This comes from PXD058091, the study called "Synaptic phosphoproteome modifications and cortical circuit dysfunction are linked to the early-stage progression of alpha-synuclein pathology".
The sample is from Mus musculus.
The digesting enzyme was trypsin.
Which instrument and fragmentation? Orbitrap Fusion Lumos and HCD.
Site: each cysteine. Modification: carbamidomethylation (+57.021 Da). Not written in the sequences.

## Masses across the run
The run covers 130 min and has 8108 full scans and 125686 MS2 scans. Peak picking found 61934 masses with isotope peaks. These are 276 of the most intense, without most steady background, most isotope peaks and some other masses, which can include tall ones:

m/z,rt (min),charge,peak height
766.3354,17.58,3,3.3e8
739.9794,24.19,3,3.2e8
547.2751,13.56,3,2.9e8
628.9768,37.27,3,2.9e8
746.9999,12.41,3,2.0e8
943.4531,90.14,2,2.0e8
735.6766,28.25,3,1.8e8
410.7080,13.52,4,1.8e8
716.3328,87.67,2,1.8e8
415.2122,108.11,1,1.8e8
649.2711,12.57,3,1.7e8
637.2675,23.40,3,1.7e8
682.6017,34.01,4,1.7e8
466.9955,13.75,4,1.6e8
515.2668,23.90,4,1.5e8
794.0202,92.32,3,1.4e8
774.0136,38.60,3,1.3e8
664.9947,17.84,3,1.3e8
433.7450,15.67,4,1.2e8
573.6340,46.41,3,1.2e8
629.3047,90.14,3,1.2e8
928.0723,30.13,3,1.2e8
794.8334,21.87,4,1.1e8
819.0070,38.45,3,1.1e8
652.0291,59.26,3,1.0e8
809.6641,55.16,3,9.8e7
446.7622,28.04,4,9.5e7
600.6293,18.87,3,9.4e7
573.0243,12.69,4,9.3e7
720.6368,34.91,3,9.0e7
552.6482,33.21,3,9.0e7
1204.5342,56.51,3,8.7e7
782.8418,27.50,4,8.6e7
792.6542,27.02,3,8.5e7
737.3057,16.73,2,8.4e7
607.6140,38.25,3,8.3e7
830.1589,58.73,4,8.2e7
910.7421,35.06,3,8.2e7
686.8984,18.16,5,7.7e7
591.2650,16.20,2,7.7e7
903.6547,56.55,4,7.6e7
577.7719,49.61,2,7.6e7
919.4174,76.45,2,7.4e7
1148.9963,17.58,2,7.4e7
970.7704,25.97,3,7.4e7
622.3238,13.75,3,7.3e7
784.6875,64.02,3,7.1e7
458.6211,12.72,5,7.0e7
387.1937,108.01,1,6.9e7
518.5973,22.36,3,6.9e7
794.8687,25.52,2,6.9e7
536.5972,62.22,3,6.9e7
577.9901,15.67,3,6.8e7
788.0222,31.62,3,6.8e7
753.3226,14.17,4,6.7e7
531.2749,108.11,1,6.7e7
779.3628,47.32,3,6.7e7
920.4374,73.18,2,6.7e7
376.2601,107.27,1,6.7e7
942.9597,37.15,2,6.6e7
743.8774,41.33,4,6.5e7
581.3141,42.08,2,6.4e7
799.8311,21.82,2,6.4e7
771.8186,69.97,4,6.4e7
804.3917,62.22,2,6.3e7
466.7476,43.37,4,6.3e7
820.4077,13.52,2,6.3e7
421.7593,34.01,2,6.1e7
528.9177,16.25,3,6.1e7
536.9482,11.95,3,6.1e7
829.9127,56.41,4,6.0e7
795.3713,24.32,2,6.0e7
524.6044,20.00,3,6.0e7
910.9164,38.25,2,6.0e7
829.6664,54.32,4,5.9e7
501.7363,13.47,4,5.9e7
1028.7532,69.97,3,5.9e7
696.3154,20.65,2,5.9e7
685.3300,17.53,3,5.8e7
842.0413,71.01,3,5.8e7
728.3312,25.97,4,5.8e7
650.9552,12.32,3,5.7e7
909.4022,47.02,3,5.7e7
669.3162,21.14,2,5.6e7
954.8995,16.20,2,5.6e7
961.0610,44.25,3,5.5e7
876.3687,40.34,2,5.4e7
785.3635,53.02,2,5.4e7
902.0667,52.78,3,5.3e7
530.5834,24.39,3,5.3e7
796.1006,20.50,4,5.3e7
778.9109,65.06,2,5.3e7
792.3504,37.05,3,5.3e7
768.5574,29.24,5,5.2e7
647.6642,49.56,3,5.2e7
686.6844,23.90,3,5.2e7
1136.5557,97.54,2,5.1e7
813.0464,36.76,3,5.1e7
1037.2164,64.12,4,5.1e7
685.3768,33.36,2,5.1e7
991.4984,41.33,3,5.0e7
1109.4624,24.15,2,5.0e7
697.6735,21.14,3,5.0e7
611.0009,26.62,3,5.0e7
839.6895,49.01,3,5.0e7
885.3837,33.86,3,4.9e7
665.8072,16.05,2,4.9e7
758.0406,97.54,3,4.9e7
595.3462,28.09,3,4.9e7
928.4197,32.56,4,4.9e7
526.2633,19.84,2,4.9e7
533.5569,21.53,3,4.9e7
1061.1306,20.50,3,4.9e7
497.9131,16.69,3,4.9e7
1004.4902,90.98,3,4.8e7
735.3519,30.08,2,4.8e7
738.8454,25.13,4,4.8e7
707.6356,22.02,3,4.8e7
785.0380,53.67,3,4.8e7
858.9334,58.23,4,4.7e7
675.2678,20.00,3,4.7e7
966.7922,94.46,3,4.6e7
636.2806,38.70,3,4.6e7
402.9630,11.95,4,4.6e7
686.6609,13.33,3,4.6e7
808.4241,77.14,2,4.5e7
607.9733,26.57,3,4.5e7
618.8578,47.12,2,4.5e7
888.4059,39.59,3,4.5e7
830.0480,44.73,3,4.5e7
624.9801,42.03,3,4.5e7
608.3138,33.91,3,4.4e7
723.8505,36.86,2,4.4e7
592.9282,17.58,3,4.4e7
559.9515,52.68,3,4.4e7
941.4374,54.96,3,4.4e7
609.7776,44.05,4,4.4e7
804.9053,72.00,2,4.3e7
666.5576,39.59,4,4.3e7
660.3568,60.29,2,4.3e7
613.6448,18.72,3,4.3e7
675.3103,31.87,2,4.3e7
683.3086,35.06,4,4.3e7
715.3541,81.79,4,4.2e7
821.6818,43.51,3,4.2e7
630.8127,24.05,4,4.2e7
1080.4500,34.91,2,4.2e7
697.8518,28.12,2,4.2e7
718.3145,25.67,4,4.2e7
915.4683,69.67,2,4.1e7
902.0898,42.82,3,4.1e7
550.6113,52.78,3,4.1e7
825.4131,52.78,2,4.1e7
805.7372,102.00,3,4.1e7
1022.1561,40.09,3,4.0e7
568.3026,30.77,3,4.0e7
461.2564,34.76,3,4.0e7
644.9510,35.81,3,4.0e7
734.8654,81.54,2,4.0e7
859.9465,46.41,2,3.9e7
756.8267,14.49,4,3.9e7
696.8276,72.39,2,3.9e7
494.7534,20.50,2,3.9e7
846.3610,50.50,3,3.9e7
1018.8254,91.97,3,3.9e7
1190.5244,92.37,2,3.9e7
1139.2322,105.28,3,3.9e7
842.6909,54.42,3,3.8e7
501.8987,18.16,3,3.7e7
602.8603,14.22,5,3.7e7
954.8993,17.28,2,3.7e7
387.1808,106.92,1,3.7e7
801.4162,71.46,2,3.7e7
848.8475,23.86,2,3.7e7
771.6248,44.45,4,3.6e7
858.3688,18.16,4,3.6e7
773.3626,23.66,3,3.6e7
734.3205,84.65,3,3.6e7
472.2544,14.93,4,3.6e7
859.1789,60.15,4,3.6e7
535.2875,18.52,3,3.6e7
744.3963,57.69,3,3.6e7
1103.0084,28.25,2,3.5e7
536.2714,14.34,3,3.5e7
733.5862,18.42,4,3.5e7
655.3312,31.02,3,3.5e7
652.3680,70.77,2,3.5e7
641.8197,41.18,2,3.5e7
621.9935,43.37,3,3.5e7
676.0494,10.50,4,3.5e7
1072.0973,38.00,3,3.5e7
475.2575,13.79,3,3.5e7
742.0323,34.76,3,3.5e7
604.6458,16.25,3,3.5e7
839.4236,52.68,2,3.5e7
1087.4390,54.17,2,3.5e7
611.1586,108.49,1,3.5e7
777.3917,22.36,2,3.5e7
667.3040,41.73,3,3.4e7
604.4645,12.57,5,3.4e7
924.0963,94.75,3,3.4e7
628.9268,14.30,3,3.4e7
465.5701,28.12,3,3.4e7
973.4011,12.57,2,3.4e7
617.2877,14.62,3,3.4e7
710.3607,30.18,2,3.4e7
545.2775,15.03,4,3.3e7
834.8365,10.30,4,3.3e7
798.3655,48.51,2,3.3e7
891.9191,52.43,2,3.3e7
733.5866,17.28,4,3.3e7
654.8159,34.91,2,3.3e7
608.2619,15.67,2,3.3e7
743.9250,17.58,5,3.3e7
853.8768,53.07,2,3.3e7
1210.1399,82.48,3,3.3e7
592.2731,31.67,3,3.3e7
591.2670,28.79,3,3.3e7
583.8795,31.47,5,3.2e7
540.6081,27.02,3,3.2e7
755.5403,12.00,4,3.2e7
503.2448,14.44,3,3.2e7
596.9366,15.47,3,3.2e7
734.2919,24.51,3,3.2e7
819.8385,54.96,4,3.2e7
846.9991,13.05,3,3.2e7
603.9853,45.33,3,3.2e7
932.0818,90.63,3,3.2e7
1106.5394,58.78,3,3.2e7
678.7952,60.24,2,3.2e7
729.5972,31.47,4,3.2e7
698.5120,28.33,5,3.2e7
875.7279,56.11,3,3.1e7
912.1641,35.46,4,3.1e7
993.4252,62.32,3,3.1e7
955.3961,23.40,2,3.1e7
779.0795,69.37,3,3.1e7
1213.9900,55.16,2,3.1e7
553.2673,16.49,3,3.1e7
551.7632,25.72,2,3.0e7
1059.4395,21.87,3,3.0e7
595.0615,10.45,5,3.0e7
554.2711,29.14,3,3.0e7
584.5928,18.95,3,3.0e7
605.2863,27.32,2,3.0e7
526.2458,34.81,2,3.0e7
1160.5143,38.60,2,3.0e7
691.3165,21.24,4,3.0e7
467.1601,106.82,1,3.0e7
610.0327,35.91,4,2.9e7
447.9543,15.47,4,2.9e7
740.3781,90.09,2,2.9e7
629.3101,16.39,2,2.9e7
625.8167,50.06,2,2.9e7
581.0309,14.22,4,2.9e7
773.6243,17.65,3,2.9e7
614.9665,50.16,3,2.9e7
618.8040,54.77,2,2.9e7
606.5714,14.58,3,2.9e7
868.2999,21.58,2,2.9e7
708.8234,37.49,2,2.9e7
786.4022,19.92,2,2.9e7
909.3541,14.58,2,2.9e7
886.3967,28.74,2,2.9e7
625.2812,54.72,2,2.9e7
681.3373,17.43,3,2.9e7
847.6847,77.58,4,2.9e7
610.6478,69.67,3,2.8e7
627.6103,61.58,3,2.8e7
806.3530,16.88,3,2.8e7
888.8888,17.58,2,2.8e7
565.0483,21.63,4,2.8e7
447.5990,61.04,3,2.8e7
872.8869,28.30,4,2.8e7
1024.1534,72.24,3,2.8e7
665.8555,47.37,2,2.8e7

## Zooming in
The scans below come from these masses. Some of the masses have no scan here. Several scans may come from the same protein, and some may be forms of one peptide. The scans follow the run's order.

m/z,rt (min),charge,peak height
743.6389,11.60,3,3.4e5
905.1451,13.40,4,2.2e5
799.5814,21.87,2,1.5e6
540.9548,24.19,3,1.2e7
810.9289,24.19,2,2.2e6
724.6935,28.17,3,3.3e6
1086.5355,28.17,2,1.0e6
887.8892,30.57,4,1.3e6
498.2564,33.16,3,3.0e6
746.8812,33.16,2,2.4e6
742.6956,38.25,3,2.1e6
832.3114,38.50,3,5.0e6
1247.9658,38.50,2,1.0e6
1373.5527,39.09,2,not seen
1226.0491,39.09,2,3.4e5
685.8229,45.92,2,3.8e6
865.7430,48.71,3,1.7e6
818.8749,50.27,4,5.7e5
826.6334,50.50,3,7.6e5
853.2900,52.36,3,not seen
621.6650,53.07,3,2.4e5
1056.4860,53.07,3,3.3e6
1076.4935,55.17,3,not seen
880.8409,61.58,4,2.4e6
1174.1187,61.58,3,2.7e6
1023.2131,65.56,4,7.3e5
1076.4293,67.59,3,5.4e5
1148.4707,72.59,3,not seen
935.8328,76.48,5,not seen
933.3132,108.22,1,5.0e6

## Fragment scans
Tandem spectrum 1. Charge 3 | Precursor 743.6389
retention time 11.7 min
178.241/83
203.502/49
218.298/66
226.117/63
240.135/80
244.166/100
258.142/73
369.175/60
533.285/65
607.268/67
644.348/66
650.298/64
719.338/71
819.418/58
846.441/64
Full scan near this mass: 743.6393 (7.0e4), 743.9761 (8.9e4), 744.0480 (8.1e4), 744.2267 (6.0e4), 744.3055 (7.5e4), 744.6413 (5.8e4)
What it could be: unassigned

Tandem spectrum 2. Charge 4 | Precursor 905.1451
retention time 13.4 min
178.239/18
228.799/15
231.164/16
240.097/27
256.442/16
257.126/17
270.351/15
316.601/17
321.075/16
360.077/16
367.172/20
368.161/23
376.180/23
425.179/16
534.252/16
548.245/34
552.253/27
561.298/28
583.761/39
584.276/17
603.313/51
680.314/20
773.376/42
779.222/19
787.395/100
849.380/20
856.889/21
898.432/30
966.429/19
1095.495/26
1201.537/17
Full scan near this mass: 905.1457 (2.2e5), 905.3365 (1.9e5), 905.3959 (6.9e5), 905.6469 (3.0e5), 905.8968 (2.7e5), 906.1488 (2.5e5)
What it could be: {"EREHQASQEAQQQQQQQGLSDQDS[+79.9663]PDEKER": "likely", "EREHQASQEAQQQQQQQGLS[+79.9663]DQDSPDEKER": "long shot"}
Source protein: Transmembrane and coiled-coil domains protein 2 (Tmcc2, Q80W04)
Identified fragments, assuming the first: 773.376 [y6], 583.761 [b10++], 548.245 [b9++], 561.298 [y4], 552.253 [b4], 1095.495 [b9], 376.180 [b6++], 367.172 [b6-H2O++], 680.314 [b5], 966.429 [b8], 534.252 [b4-H2O]

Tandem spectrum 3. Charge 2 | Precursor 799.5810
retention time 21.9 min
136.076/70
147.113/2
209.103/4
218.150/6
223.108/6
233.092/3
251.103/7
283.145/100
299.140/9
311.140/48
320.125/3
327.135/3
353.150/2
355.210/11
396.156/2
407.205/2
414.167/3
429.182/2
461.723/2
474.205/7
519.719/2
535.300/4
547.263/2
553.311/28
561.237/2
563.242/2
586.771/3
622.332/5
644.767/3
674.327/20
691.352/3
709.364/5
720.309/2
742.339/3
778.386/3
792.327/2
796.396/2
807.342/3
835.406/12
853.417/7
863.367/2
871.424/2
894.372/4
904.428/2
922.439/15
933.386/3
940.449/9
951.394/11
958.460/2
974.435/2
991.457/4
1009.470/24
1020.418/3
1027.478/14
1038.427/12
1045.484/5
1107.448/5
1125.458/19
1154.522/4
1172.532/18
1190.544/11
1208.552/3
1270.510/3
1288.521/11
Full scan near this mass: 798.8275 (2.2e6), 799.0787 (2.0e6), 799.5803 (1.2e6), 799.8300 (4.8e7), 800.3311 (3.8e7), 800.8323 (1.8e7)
What it could be: unknown

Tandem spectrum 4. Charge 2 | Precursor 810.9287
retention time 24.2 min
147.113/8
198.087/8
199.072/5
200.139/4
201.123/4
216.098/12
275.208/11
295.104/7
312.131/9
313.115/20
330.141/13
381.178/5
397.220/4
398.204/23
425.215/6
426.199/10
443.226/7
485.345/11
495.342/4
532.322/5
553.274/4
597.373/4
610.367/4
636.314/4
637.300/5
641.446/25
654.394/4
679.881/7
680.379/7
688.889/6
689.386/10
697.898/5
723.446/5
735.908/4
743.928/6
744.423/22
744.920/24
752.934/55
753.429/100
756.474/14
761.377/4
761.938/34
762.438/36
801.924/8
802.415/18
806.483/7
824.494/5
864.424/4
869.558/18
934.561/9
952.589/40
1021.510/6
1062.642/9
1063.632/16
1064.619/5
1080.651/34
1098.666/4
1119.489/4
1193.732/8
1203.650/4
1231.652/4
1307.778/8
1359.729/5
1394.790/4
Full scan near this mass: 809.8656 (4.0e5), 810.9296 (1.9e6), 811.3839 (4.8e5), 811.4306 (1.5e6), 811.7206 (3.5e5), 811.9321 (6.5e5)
What it could be: {"QSNIQT[+79.9663]LDRPIKK": "near certain"}
Source protein: BTB/POZ domain-containing protein KCTD16 (Kctd16, Q5DTY9)
Identified fragments: 952.589 [y8-H3PO4], 762.438 [prec-H3PO4++ isotope], 1080.651 [y9-H3PO4], 761.938 [prec-H3PO4++], 641.446 [y5], 313.115 [b3-NH3], 802.415 [prec-NH3++], 869.558 [y7], 756.474 [y6], 330.141 [b3], 216.098 [b2], 485.345 [y4], 275.208 [y2], 426.199 [b4-NH3], 689.386 [b12-H3PO4++ isotope], 312.131 [b3-H2O], 1307.778 [y11-H3PO4], 1193.732 [y10-H3PO4], 801.924 [prec-H2O++], 147.113 [y1], 198.087 [b2-H2O], 295.104 [internal-T[+79.9663]L], 443.226 [b4], 425.215 [b4-H2O], 688.889 [b12-H3PO4++], 199.072 [b2-NH3], 553.274 [b5-H2O], 597.373 [y10-H3PO4++], 495.342 [internal-RPIK], 654.394 [y11-H3PO4++], 1119.489 [b9-NH3]

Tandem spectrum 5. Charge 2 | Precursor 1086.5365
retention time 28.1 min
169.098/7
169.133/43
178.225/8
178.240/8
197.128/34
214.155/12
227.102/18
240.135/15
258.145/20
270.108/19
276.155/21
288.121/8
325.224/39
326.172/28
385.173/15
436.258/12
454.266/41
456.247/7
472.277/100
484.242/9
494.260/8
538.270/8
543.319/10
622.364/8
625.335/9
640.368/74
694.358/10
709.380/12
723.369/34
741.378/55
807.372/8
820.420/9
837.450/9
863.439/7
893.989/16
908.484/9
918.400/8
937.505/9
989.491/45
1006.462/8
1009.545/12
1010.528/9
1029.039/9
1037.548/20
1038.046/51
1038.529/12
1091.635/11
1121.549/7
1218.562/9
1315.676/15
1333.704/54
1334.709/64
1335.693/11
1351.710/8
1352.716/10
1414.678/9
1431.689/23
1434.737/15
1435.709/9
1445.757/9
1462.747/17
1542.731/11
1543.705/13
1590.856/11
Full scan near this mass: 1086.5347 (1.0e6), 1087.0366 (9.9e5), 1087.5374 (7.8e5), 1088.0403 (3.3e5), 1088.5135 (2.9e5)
What it could be: {"ASEPVKEPVQTAQS[+79.9663]PAPVEK": "near certain"}
Source protein: SR-related and CTD-associated factor 8 (Scaf8, Q6DID3)
Identified fragments: 472.277 [y4], 640.368 [y6], 1334.709 [y13-H3PO4 isotope], 741.378 [b7], 1333.704 [y13-H3PO4], 169.133 [internal-PV-CO], 454.266 [y4-H2O], 325.224 [internal-PVK], 723.369 [b7-H2O], 197.128 [internal-PV], 326.172 [internal-EPV], 1431.689 [y13], 276.155 [y2], 1037.548 [prec-H3PO4++], 258.145 [y2-H2O], 270.108 [b3-H2O], 227.102 [internal-EP], 1462.747 [y14-H3PO4], 893.989 [y17-H3PO4++], 385.173 [b4], 1434.737 [b14-H3PO4], 1543.705 [y14-NH3], 709.380 [y7-H3PO4], 1009.545 [y10-H3PO4], 1542.731 [y14-H2O], 1590.856 [y15-H3PO4], 543.319 [y5], 1414.678 [y13-NH3], 937.505 [b9], 484.242 [b5], 1218.562 [y11-NH3], 837.450 [y8-H3PO4], 625.335 [internal-PVQTAQ], 820.420 [b8-H2O], 908.484 [y9-H3PO4], 288.121 [b3], 1006.462 [y9], 494.260 [internal-PAPVE], 622.364 [y6-H2O], 807.372 [y7], 918.400 [y8-NH3], 169.098 [internal-PA], 456.247 [a5]

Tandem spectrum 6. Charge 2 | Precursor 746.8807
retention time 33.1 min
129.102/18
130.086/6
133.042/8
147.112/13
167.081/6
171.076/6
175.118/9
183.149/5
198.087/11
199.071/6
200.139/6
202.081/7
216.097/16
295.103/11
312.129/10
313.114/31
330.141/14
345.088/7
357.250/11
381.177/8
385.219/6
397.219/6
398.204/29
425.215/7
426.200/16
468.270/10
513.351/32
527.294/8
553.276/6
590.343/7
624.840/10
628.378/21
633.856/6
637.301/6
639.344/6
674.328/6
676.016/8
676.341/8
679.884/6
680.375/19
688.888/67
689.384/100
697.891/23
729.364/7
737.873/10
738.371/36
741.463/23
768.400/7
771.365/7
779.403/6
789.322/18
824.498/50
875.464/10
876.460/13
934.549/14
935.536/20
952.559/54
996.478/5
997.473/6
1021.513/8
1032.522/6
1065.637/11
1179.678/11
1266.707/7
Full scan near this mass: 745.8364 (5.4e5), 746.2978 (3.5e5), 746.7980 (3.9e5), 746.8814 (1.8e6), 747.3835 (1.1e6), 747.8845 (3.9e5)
Compared with scan 4, the neutral mass is about 128.10 Da lighter. Recurring here: that scan's b2, b3 and y1. Shifted by that mass: scan 4's y4 to 357.250 (y3 here), y5 to 513.351 (y4 here), y6 to 628.378 (y5 here), y7 to 741.463 (y6 here).
What it could be: {"QSNIQT[+79.9663]LDRPIK": "near certain"}
Source protein: BTB/POZ domain-containing protein KCTD16 (Kctd16, Q5DTY9)
Identified fragments: 952.559 [y8-H3PO4], 824.498 [y7-H3PO4], 738.371 [prec-NH3++], 513.351 [y4], 313.114 [b3-NH3], 741.463 [y6], 697.891 [prec-H3PO4++], 628.378 [y5], 129.102 [y1-H2O], 216.097 [b2], 426.200 [b4-NH3], 330.141 [b3], 147.112 [y1], 1179.678 [y10-H3PO4], 357.250 [y3], 1065.637 [y9-H3PO4], 198.087 [b2-H2O], 295.103 [internal-T[+79.9663]L], 737.873 [prec-H2O++], 624.840 [b11-H3PO4++], 312.129 [b3-H2O], 425.215 [b4-H2O], 202.081 [internal-SN], 590.343 [y10-H3PO4++], 1266.707 [y11-H3PO4], 385.219 [internal-LDR], 130.086 [y1-NH3], 199.071 [b2-NH3], 1032.522 [y8-H2O], 553.276 [b5-H2O]

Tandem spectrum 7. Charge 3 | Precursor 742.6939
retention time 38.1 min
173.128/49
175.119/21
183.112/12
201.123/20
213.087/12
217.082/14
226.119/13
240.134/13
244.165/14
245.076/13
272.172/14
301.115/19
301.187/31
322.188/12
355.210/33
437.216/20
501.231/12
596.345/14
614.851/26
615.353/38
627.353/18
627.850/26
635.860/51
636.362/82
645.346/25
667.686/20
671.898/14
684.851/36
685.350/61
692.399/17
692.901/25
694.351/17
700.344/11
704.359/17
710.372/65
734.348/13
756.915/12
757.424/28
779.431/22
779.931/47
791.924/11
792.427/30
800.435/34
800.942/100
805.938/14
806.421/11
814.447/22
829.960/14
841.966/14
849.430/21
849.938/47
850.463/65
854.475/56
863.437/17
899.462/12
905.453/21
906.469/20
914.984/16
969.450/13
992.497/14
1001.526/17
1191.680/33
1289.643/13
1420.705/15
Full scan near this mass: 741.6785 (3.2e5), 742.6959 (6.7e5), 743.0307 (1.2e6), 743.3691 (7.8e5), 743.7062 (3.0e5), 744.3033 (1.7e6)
What it could be: {"GAGDEVSELPAPARS[+79.9663]PPRSPR": "likely", "GAGDEVSELPAPARSPPRS[+79.9663]PR": "long shot"}
Source protein: Voltage-dependent calcium channel beta subunit-associated regulatory protein (Cbarp, Q66L44)
Identified fragments, assuming the first: 635.860 [y12-H3PO4++], 684.851 [y12++], 800.435 [y15-H3PO4++], 355.210 [y6++], 692.901 [y13-H3PO4++ isotope], 175.119 [y1], 849.430 [y15++], 301.115 [b4], 692.399 [y13-H3PO4++], 272.172 [y2], 969.450 [b19-NH3++]

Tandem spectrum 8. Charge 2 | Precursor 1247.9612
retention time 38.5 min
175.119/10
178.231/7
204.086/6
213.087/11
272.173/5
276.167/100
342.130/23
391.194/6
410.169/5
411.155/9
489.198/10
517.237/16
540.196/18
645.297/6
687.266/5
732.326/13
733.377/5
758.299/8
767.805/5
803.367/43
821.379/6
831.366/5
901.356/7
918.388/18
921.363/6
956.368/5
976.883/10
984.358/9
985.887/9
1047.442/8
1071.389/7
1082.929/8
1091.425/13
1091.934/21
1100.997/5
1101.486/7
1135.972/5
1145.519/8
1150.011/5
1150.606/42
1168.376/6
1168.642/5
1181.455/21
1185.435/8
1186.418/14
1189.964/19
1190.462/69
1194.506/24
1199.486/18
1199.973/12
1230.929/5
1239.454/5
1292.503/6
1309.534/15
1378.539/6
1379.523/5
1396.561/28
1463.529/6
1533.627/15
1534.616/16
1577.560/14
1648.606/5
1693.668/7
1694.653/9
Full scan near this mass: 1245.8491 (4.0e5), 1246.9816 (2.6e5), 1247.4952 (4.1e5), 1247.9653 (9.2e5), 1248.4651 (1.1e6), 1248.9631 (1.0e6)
What it could be: {"QSPDEFCHSDFEDASQGS[+79.9663]DTR": "near certain"}
Source protein: BTB/POZ domain-containing protein KCTD16 (Kctd16, Q5DTY9)
Identified fragments: 276.167 [y2], 803.367 [y8-H3PO4], 1396.561 [y13-H3PO4], 1194.506 [y11-H3PO4], 342.130 [internal-PDE], 1091.934 [y19-H3PO4++ isotope], 918.388 [y9-H3PO4], 540.196 [b5-NH3], 517.237 [y5-H3PO4], 1309.534 [y12-H3PO4], 1533.627 [y14-H3PO4], 1186.418 [b10-NH3], 1577.560 [b13-NH3], 732.326 [y7-H3PO4], 1091.425 [y19-H3PO4++], 213.087 [internal-PD], 175.119 [y1], 489.198 [internal-PDEF], 984.358 [b8-NH3], 411.155 [b4-NH3], 1047.442 [y10-H3PO4], 1185.435 [b10-H2O], 1071.389 [b9-NH3], 1693.668 [y15-H3PO4], 645.297 [y6-H3PO4], 391.194 [y3], 410.169 [b4-H2O], 687.266 [b6-NH3], 1648.606 [b14-NH3], 1239.454 [prec-NH3++]

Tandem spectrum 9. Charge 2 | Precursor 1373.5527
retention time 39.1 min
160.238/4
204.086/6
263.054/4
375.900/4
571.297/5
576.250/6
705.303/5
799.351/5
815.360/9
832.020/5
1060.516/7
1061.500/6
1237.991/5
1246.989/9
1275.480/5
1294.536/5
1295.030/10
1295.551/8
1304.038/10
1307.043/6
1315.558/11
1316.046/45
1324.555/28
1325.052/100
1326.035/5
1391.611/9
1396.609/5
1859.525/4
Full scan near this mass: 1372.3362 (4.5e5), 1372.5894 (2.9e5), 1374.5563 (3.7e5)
What it could be: {"EREREDES[+79.9663]EDESDILEESPCGR": "likely", "EREREDESEDES[+79.9663]DILEESPCGR": "long shot"}
Source protein: Nuclear receptor-binding protein 2 (Nrbp2, Q91V36)
Identified fragments, assuming the first: 1324.555 [prec-H3PO4++], 815.360 [b6], 1391.611 [y12], 1060.516 [y9], 576.250 [y5], 705.303 [y6], 571.297 [b4]

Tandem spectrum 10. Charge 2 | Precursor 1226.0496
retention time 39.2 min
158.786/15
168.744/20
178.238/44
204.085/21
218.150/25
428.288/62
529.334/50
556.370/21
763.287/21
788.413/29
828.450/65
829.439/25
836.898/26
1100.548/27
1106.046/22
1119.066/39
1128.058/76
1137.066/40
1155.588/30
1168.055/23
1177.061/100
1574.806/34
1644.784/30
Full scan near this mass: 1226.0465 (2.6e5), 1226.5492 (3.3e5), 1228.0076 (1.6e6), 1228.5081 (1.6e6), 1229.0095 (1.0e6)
What it could be: {"LDNTPAS[+79.9663]PPRS[+79.9663]PTEPSDTPIAK": "toss-up", "LDNT[+79.9663]PASPPRS[+79.9663]PTEPSDTPIAK": "long shot"}
Source protein: Transforming acidic coiled-coil-containing protein 2 (Tacc2, Q9JJG0)
Identified fragments, assuming the first: 1177.061 [prec-H3PO4++], 828.450 [y8], 428.288 [y4], 529.334 [y5], 1574.806 [y15-H3PO4], 1155.588 [y11], 836.898 [y15++], 218.150 [y2]

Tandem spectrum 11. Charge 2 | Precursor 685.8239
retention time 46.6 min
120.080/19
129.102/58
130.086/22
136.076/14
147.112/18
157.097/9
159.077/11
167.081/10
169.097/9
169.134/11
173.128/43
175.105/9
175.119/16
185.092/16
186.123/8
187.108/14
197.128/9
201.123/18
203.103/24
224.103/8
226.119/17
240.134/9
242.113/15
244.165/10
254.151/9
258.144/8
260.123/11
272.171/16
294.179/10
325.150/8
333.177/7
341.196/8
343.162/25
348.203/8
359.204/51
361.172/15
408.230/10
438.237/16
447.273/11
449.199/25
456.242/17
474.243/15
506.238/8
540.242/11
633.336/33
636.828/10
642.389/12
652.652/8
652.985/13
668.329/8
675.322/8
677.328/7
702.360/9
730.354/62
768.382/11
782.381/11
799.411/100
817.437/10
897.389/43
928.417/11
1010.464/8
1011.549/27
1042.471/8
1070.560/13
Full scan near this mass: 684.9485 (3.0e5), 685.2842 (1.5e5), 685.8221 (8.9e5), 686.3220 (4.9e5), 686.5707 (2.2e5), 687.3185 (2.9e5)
What it could be: {"TTGTLPS[+79.9663]PQNFK": "near certain"}
Source protein: MAGUK p55 subfamily member 3 (Mpp3, O88910)
Identified fragments: 799.411 [y7-H3PO4], 129.102 [y1-H2O], 897.389 [y7], 633.336 [y5], 343.162 [b4-H2O], 449.199 [y7++], 203.103 [b2], 130.086 [y1-NH3], 120.080 [immonium F], 147.112 [y1], 456.242 [b5-H2O], 226.119 [internal-PQ], 185.092 [b2-H2O], 242.113 [b3-H2O], 361.172 [b4], 1070.560 [y10-H3PO4], 159.077 [internal-TG], 260.123 [b3], 636.828 [prec-H3PO4++], 294.179 [y2], 408.230 [y3], 175.105 [a2], 702.360 [y6-H3PO4], 1010.464 [y8], 333.177 [a4]

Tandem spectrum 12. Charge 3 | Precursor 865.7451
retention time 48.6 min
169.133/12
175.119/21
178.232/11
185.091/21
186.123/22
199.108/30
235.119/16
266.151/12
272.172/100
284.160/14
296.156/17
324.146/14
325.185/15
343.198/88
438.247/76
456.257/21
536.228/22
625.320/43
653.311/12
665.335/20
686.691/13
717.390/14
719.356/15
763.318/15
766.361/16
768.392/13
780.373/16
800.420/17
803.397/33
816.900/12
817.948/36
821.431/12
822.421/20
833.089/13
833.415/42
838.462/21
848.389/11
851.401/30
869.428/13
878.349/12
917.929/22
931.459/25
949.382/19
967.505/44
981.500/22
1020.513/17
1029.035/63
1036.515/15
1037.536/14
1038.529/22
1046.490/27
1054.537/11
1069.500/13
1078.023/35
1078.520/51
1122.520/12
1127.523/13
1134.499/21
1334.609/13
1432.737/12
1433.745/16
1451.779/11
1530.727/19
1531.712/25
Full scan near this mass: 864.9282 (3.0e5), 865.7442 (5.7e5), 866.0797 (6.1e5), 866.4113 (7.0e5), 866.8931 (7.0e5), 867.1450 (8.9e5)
What it could be: no peptide assigned

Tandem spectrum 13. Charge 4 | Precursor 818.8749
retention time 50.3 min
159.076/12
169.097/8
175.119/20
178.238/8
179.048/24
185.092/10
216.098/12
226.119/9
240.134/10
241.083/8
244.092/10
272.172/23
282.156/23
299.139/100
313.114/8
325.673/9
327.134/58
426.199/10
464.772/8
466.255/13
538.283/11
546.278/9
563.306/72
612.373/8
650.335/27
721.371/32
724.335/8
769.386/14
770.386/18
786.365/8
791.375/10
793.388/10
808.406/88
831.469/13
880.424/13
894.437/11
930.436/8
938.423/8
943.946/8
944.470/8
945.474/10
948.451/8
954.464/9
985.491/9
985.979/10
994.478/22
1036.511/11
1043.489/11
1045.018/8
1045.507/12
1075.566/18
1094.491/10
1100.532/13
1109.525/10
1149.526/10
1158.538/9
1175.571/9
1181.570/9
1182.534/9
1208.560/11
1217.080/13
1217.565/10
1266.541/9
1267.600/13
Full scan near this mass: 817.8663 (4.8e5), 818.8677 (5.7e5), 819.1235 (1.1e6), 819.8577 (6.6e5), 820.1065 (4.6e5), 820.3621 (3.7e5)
What it could be: {"YYVNTTTNETTWERPSSS[+79.9663]PGISASPGPHR": "toss-up", "YYVNTTTNETTWERPS[+79.9663]SSPGISASPGPHR": "long shot", "YYVNTTTNETTWERPSS[+79.9663]SPGISASPGPHR": "long shot", "YYVNTTTNETT[+79.9663]WERPSSSPGISASPGPHR": "long shot"}
Source protein: Growth arrest-specific protein 7 (Gas7, F6QB26)
Identified fragments, assuming the first: 299.139 [a2], 808.406 [y8], 563.306 [y5], 327.134 [b2], 721.371 [y7], 650.335 [y6], 282.156 [y5++], 994.478 [y19-H3PO4++], 175.119 [y1], 1075.566 [y11], 1267.600 [y24-H3PO4++], 1217.080 [y23-H3PO4++], 466.255 [y4], 159.076 [internal-SA], 216.098 [internal-NT], 1043.489 [y19++], 538.283 [y11++], 791.375 [y8-NH3], 1109.525 [y21-H3PO4++], 1149.526 [y21-H2O++], 244.092 [internal-NE], 426.199 [b3], 185.092 [internal-PS], 325.673 [y6++], 546.278 [y5-NH3], 1158.538 [y21++], 724.335 [b6-H2O], 1045.018 [y20-H3PO4++]

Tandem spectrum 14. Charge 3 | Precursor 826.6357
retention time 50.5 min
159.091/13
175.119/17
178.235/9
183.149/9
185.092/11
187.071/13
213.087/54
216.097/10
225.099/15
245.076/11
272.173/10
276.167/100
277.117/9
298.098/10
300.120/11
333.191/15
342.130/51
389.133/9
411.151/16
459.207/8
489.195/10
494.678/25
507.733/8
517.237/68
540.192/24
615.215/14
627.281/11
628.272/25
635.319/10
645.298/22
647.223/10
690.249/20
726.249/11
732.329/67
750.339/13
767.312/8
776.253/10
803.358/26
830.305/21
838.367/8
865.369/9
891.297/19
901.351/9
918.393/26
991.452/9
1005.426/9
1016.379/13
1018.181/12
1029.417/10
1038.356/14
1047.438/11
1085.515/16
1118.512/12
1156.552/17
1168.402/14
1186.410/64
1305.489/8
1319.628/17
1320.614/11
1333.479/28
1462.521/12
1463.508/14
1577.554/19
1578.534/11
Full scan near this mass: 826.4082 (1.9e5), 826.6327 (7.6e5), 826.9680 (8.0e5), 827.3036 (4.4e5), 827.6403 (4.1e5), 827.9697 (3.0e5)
What it could be: {"[-17.0265]-QSPDEFCHSDFEDASQGS[+79.9663]DTR": "near certain"}
Source protein: BTB/POZ domain-containing protein KCTD16 (Kctd16, Q5DTY9)
Identified fragments: 276.167 [y2], 517.237 [y5-H3PO4], 732.329 [y7-H3PO4], 1186.410 [b10], 213.087 [internal-PD], 342.130 [internal-PDE], 1333.479 [b11], 918.393 [y9-H3PO4], 803.358 [y8-H3PO4], 540.192 [b5], 645.298 [y6-H3PO4], 830.305 [y7], 1577.554 [b13], 175.119 [y1], 411.151 [b4], 225.099 [internal-HS], 1168.402 [b10-H2O], 615.215 [y5], 187.071 [internal-DA], 1462.521 [b12], 726.249 [y6-NH3], 245.076 [internal-DE], 300.120 [internal-SPD], 1047.438 [y10-H3PO4], 185.092 [internal-SP], 298.098 [internal-CH], 216.097 [internal-SQ], 489.195 [internal-PDEF], 277.117 [internal-EF], 1305.489 [a11], 767.312 [y14-H3PO4++]

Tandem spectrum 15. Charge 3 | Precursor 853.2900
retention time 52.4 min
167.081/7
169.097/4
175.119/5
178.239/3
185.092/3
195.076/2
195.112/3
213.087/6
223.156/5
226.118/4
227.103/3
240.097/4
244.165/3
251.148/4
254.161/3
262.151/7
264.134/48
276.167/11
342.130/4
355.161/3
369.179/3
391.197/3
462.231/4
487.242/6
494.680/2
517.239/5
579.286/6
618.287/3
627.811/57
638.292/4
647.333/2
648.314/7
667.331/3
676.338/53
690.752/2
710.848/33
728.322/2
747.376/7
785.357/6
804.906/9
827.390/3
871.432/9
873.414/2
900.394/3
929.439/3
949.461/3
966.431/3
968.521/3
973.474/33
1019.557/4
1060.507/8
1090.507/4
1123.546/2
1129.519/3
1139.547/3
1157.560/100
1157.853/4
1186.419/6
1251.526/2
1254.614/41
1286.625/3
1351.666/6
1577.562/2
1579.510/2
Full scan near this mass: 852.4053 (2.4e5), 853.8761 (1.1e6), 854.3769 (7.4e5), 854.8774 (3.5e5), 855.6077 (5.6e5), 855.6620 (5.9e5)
Relative to scan 14, this peptide measures about 79.96 Da heavier. The peaks in common include that scan's b10, b13, y1 and y2.
What it could be: {"[-17.0265]-QSPDEFCHSDFEDAS[+79.9663]QGS[+79.9663]DTR": "very likely"}
Source protein: BTB/POZ domain-containing protein KCTD16 (Kctd16, Q5DTY9)
Identified fragments: 276.167 [y2], 1186.419 [b10], 175.119 [y1], 517.239 [y5-H3PO4], 391.197 [y3], 1577.562 [b13]

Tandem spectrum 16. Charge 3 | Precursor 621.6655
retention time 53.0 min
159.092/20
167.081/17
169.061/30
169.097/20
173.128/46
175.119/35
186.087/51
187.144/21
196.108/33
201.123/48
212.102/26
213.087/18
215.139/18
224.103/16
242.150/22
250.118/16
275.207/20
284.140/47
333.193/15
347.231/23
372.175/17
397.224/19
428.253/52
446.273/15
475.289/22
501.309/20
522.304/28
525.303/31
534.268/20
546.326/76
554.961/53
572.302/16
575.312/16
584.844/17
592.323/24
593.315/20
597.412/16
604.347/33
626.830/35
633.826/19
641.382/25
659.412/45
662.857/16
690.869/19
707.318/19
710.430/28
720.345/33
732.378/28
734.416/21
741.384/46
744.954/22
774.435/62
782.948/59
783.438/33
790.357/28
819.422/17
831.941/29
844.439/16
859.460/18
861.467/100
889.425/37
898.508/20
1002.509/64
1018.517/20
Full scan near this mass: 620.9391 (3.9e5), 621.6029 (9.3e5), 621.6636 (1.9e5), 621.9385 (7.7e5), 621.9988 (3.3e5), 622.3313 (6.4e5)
What it could be: {"VTPWLAQASKLS[+79.9663]PEKK": "toss-up", "VTPWLAQAS[+79.9663]KLSPEKK": "long shot"}
Source protein: ATPase SWSAP1 (Swsap1, Q8VCI7)
Identified fragments, assuming the first: 782.948 [y14-H3PO4++], 554.961 [y14+++], 201.123 [b2], 173.128 [a2], 831.941 [y14++], 641.382 [y12-H3PO4++], 242.150 [y4-H2O++], 734.416 [y13-H3PO4++], 275.207 [y2], 501.309 [y4], 534.268 [y9++], 159.092 [immonium W], 633.826 [y11++], 584.844 [y11-H3PO4++]

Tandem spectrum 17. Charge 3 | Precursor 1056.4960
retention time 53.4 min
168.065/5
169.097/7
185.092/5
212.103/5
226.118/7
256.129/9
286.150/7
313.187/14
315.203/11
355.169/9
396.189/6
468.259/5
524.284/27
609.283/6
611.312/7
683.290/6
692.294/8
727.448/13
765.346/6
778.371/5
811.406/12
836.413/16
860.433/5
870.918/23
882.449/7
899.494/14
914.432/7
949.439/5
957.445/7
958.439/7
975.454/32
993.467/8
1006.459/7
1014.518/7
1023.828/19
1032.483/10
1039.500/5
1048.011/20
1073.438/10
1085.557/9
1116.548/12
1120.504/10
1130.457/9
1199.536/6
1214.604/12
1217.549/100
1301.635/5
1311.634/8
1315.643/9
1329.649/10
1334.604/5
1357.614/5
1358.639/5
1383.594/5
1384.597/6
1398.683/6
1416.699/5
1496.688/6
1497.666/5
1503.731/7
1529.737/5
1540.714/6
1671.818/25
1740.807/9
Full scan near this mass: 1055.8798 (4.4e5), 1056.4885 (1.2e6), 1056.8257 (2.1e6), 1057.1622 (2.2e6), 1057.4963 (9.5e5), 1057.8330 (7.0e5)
What it could be: {"T[+79.9663]PSSPSKSPASFEIPASTTEADGDGLNKPAK": "long shot", "TPSSPSKS[+79.9663]PASFEIPASTTEADGDGLNKPAK": "long shot", "TPSS[+79.9663]PSKSPASFEIPASTTEADGDGLNKPAK": "long shot", "TPS[+79.9663]SPSKSPASFEIPASTTEADGDGLNKPAK": "long shot"}
Source protein: Transforming acidic coiled-coil-containing protein 2 (Tacc2, Q9JJG0)
Identified fragments, assuming the first: 1671.818 [y17], 1023.828 [prec-H3PO4+++], 836.413 [y17++], 899.494 [y9], 313.187 [internal-PSK], 727.448 [y7], 1214.604 [y12], 315.203 [y3], 1315.643 [y13], 1085.557 [y11], 256.129 [internal-SPA], 692.294 [b13++], 1014.518 [y10], 1503.731 [y15], 1398.683 [b14-H3PO4], 683.290 [b13-H2O++], 1384.597 [b13 isotope], 1383.594 [b13], 1416.699 [y14]

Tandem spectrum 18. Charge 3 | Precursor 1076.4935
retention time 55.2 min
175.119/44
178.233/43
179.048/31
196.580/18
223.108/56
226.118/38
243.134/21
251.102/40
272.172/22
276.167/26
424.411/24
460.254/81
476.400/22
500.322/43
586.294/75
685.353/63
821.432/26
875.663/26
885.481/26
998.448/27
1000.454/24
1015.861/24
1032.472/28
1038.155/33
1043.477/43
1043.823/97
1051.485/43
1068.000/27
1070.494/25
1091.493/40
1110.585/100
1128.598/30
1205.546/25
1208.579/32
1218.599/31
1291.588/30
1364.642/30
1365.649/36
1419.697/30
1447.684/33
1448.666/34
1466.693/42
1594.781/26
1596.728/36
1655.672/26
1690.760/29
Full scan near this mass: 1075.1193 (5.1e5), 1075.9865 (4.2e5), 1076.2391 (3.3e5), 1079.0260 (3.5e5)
What it could be: {"SYLEEAPERSEGVQDAQEPQSLVGS[+79.9663]PSTR via the M+1 peak": "very likely"}
Source protein: Rho guanine nucleotide exchange factor 12 (Arhgef12, F8VQN6)
Identified fragments: 1110.585 [y11-H3PO4], 460.254 [y4], 586.294 [y6-H3PO4], 685.353 [y7-H3PO4], 223.108 [a2], 175.119 [y1], 1043.477 [prec-H3PO4+++], 251.102 [b2], 226.118 [internal-PQ], 1448.666 [y13-NH3], 1447.684 [b13], 1208.579 [y11], 1218.599 [y23-H3PO4++], 1291.588 [b11], 1690.760 [b15], 885.481 [y9-H3PO4], 276.167 [y2], 1070.494 [prec-NH3+++], 243.134 [internal-LE]

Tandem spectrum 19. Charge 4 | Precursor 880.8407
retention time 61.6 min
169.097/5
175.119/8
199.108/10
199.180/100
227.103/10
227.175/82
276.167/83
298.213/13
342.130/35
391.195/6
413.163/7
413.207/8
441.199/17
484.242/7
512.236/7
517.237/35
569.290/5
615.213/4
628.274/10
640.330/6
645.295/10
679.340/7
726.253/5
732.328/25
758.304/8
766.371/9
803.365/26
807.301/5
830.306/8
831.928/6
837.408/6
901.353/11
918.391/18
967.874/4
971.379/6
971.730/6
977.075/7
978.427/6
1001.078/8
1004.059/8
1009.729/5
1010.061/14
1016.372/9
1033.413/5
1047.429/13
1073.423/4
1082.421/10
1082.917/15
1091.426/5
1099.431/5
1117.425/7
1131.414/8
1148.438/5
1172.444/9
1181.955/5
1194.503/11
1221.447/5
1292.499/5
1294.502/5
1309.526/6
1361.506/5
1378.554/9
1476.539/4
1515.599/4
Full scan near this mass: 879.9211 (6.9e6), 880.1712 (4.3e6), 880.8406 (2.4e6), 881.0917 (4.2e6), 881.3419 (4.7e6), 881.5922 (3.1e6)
Against scan 8, this peptide measures about 1025.43 Da heavier. Recurring here: scan 8's y1, y2 and y3.
What it could be: {"LLAPEDVKQS[+79.9663]PDEFCHS[+79.9663]DFEDASQGS[+79.9663]DTR": "very likely"}
Source protein: BTB/POZ domain-containing protein KCTD16 (Kctd16, Q5DTY9)
Identified fragments: 199.180 [a2], 276.167 [y2], 227.175 [b2], 342.130 [internal-PED], 517.237 [y5-H3PO4], 803.365 [y8-H3PO4], 732.328 [y7-H3PO4], 918.391 [y9-H3PO4], 441.199 [internal-PEDV], 298.213 [b3], 1047.429 [y10-H3PO4], 1194.503 [y11-H3PO4], 901.353 [y8], 227.103 [internal-PE], 199.108 [internal-PE-CO], 645.295 [y6-H3PO4], 1016.372 [y9], 175.119 [y1], 1131.414 [y19-H3PO4++], 830.306 [y7], 1309.526 [y12-H3PO4], 391.195 [y3], 569.290 [internal-PEDVK], 169.097 [internal-AP], 726.253 [y6-NH3], 807.301 [y14-H3PO4++], 1476.539 [y13-H3PO4], 615.213 [y5]

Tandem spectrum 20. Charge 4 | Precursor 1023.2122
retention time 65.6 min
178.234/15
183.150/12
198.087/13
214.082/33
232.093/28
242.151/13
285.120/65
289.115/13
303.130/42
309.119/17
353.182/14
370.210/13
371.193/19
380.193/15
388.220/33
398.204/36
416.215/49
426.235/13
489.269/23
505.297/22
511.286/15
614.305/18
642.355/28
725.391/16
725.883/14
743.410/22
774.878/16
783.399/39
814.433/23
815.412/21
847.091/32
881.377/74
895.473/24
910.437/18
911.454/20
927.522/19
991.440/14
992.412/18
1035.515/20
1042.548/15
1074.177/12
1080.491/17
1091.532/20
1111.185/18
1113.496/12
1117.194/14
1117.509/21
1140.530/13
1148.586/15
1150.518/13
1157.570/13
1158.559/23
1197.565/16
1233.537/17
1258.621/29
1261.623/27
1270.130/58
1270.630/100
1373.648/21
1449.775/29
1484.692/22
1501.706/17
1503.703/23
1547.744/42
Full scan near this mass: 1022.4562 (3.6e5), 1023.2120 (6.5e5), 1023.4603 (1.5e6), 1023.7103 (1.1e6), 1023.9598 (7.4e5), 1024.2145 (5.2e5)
What it could be: {"SGSALLQS[+79.9663]QS[+79.9663]STEDPKDEPTELKQDSEDLATHSSALK": "long shot", "SGSALLQS[+79.9663]QSS[+79.9663]TEDPKDEPTELKQDSEDLATHSSALK": "long shot", "SGSALLQSQS[+79.9663]S[+79.9663]TEDPKDEPTELKQDSEDLATHSSALK": "long shot", "SGSALLQS[+79.9663]QSST[+79.9663]EDPKDEPTELKQDSEDLATHSSALK": "long shot"}
Source protein: E3 ubiquitin-protein ligase BRE1A (Rnf20, Q5DTM8), if the peptide is right
Identified fragments, assuming the first: 1270.630 [y23++ isotope], 285.120 [b4-H2O], 1270.130 [y23++], 416.215 [b5], 303.130 [b4], 398.204 [b5-H2O], 214.082 [b3-H2O], 388.220 [a5], 847.091 [y23+++], 1258.621 [y12], 232.093 [b3], 642.355 [y6], 1261.623 [y23-NH3++], 814.433 [y8], 743.410 [y7], 1484.692 [y14-NH3], 505.297 [y5], 1373.648 [y13], 815.412 [y15++], 1035.515 [y19++], 1091.532 [y20-NH3++], 927.522 [y9], 1501.706 [y14], 725.391 [y7-H2O], 511.286 [b6-H2O], 1042.548 [y10], 1157.570 [y21++], 242.151 [internal-LQ]

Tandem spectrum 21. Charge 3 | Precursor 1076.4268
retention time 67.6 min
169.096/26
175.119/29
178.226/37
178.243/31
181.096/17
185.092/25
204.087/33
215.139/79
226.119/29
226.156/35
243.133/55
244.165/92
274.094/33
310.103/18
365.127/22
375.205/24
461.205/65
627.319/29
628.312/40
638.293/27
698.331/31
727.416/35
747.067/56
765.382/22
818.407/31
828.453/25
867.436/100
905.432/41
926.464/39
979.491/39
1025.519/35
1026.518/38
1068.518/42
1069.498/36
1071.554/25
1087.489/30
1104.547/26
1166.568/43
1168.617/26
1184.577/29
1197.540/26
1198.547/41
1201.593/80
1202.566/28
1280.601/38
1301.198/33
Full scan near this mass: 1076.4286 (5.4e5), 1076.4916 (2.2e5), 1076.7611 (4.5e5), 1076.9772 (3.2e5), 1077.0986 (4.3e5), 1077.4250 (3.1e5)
What it could be: {"LEET[+79.9663]EVRSVAS[+79.9663]NQS[+79.9663]EMEYSSLQDMPK": "toss-up", "LEETEVRS[+79.9663]VAS[+79.9663]NQS[+79.9663]EMEYSSLQDMPK": "toss-up"}
Source protein: Cell cycle and apoptosis regulator protein 2 (Ccar2, Q8VDP4)
Identified fragments, assuming the first: 244.165 [y2], 215.139 [a2], 243.133 [b2], 905.432 [y8], 926.464 [b8-H3PO4], 1026.518 [b9-H3PO4 isotope], 1025.519 [b9-H3PO4], 226.156 [y2-H2O], 818.407 [y7], 1197.540 [y10], 375.205 [y3]

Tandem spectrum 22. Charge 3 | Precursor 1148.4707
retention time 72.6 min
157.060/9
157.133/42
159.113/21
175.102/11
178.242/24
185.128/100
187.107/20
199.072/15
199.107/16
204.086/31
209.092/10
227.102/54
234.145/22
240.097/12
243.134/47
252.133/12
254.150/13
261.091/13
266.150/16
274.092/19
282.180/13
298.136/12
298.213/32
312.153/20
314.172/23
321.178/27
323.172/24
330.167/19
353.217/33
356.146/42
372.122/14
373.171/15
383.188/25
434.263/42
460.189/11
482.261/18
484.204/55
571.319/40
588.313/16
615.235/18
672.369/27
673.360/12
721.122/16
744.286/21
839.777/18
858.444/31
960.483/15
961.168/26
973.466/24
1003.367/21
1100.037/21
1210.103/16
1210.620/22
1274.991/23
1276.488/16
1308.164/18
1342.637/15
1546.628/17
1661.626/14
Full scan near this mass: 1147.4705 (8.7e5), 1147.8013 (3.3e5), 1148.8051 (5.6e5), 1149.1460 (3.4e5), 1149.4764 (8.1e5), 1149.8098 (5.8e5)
What it could be: {"IALESVGQPEEQMESGNCS[+79.9663]GGDDDWTHLSSK": "toss-up", "IALES[+79.9663]VGQPEEQMESGNCSGGDDDWTHLSSK": "long shot", "IALESVGQPEEQMES[+79.9663]GNCSGGDDDWTHLSSK": "long shot"}
Source protein: Sequestosome-1 (Sqstm1, Q64337)
Identified fragments, assuming the first: 185.128 [b2], 484.204 [internal-QPEE], 434.263 [y4], 157.133 [a2], 356.146 [internal-PEE], 571.319 [y5], 298.213 [b3], 858.444 [y7], 321.178 [y3], 672.369 [y6], 973.466 [y8], 314.172 [internal-ALE], 234.145 [y2], 744.286 [internal-PEEQME], 312.153 [internal-LES-H2O], 330.167 [internal-LES], 1546.628 [y14-H3PO4], 373.171 [internal-ESVG]

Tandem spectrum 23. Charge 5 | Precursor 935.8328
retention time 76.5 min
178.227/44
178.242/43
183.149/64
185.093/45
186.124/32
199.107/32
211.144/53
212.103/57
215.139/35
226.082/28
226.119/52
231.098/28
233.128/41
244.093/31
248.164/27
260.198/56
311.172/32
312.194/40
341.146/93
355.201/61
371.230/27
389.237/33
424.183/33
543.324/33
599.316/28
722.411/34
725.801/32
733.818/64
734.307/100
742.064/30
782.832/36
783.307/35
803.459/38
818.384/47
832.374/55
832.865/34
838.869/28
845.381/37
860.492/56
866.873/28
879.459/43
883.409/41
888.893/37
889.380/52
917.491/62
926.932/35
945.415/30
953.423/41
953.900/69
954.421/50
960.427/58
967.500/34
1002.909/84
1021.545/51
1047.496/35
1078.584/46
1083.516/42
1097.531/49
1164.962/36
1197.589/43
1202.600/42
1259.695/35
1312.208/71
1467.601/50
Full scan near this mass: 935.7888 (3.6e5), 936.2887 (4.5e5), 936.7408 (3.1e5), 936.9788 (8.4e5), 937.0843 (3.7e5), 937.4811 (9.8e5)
What it could be: no peptide assigned

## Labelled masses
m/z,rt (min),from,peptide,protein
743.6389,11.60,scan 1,unlabelled,-
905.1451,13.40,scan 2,EREHQASQEAQQQQQQQGLSDQDS[+79.9663]PDEKER (site uncertain),Tmcc2
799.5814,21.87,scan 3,unlabelled,-
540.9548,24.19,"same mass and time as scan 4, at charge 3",QSNIQT[+79.9663]LDRPIKK,Kctd16
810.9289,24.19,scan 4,QSNIQT[+79.9663]LDRPIKK,Kctd16
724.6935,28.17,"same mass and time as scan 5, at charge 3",ASEPVKEPVQTAQS[+79.9663]PAPVEK,Scaf8
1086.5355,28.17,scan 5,ASEPVKEPVQTAQS[+79.9663]PAPVEK,Scaf8
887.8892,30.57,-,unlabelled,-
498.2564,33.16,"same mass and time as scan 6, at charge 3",QSNIQT[+79.9663]LDRPIK,Kctd16
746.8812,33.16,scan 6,QSNIQT[+79.9663]LDRPIK,Kctd16
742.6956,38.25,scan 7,GAGDEVSELPAPARS[+79.9663]PPRSPR (site uncertain),Cbarp
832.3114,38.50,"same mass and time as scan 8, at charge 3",QSPDEFCHSDFEDASQGS[+79.9663]DTR,Kctd16
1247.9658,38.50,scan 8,QSPDEFCHSDFEDASQGS[+79.9663]DTR,Kctd16
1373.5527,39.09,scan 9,EREREDES[+79.9663]EDESDILEESPCGR (site uncertain),Nrbp2
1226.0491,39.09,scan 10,LDNTPAS[+79.9663]PPRS[+79.9663]PTEPSDTPIAK (site uncertain),Tacc2
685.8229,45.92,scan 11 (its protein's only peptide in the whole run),TTGTLPS[+79.9663]PQNFK,Mpp3 (rests on one peptide)
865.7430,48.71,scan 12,unlabelled,-
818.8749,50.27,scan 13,YYVNTTTNETTWERPSSS[+79.9663]PGISASPGPHR (site uncertain),Gas7
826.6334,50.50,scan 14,[-17.0265]-QSPDEFCHSDFEDASQGS[+79.9663]DTR,Kctd16
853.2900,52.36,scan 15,[-17.0265]-QSPDEFCHSDFEDAS[+79.9663]QGS[+79.9663]DTR,Kctd16
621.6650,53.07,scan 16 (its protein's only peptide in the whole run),VTPWLAQASKLS[+79.9663]PEKK (site uncertain),Swsap1 (rests on one peptide)
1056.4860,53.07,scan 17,T[+79.9663]PSSPSKSPASFEIPASTTEADGDGLNKPAK (site uncertain),Tacc2
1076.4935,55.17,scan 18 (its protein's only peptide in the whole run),SYLEEAPERSEGVQDAQEPQSLVGS[+79.9663]PSTR via the M+1 peak,Arhgef12 (rests on one peptide)
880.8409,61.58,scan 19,LLAPEDVKQS[+79.9663]PDEFCHS[+79.9663]DFEDASQGS[+79.9663]DTR,Kctd16
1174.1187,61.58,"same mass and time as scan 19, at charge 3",LLAPEDVKQS[+79.9663]PDEFCHS[+79.9663]DFEDASQGS[+79.9663]DTR,Kctd16
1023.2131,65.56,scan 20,SGSALLQS[+79.9663]QS[+79.9663]STEDPKDEPTELKQDSEDLATHSSALK (only a guess),"Rnf20, if the peptide is right"
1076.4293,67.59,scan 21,LEET[+79.9663]EVRSVAS[+79.9663]NQS[+79.9663]EMEYSSLQDMPK (site uncertain),Ccar2
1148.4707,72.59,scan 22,IALESVGQPEEQMESGNCS[+79.9663]GGDDDWTHLSSK (site uncertain),Sqstm1
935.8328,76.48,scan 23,unlabelled,-
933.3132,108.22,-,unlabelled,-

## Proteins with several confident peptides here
- Scans 4, 6, 8, 14, 15 and 19: 4 peptides of BTB/POZ domain-containing protein KCTD16 (Kctd16, Q5DTY9). These scans cover residues 121-149 and 335-347 of its 427 residues.
- Scans 10 and 17: 2 peptides of Transforming acidic coiled-coil-containing protein 2 (Tacc2, Q9JJG0). These scans cover residues 504-525 and 580-610 of its 1149 residues.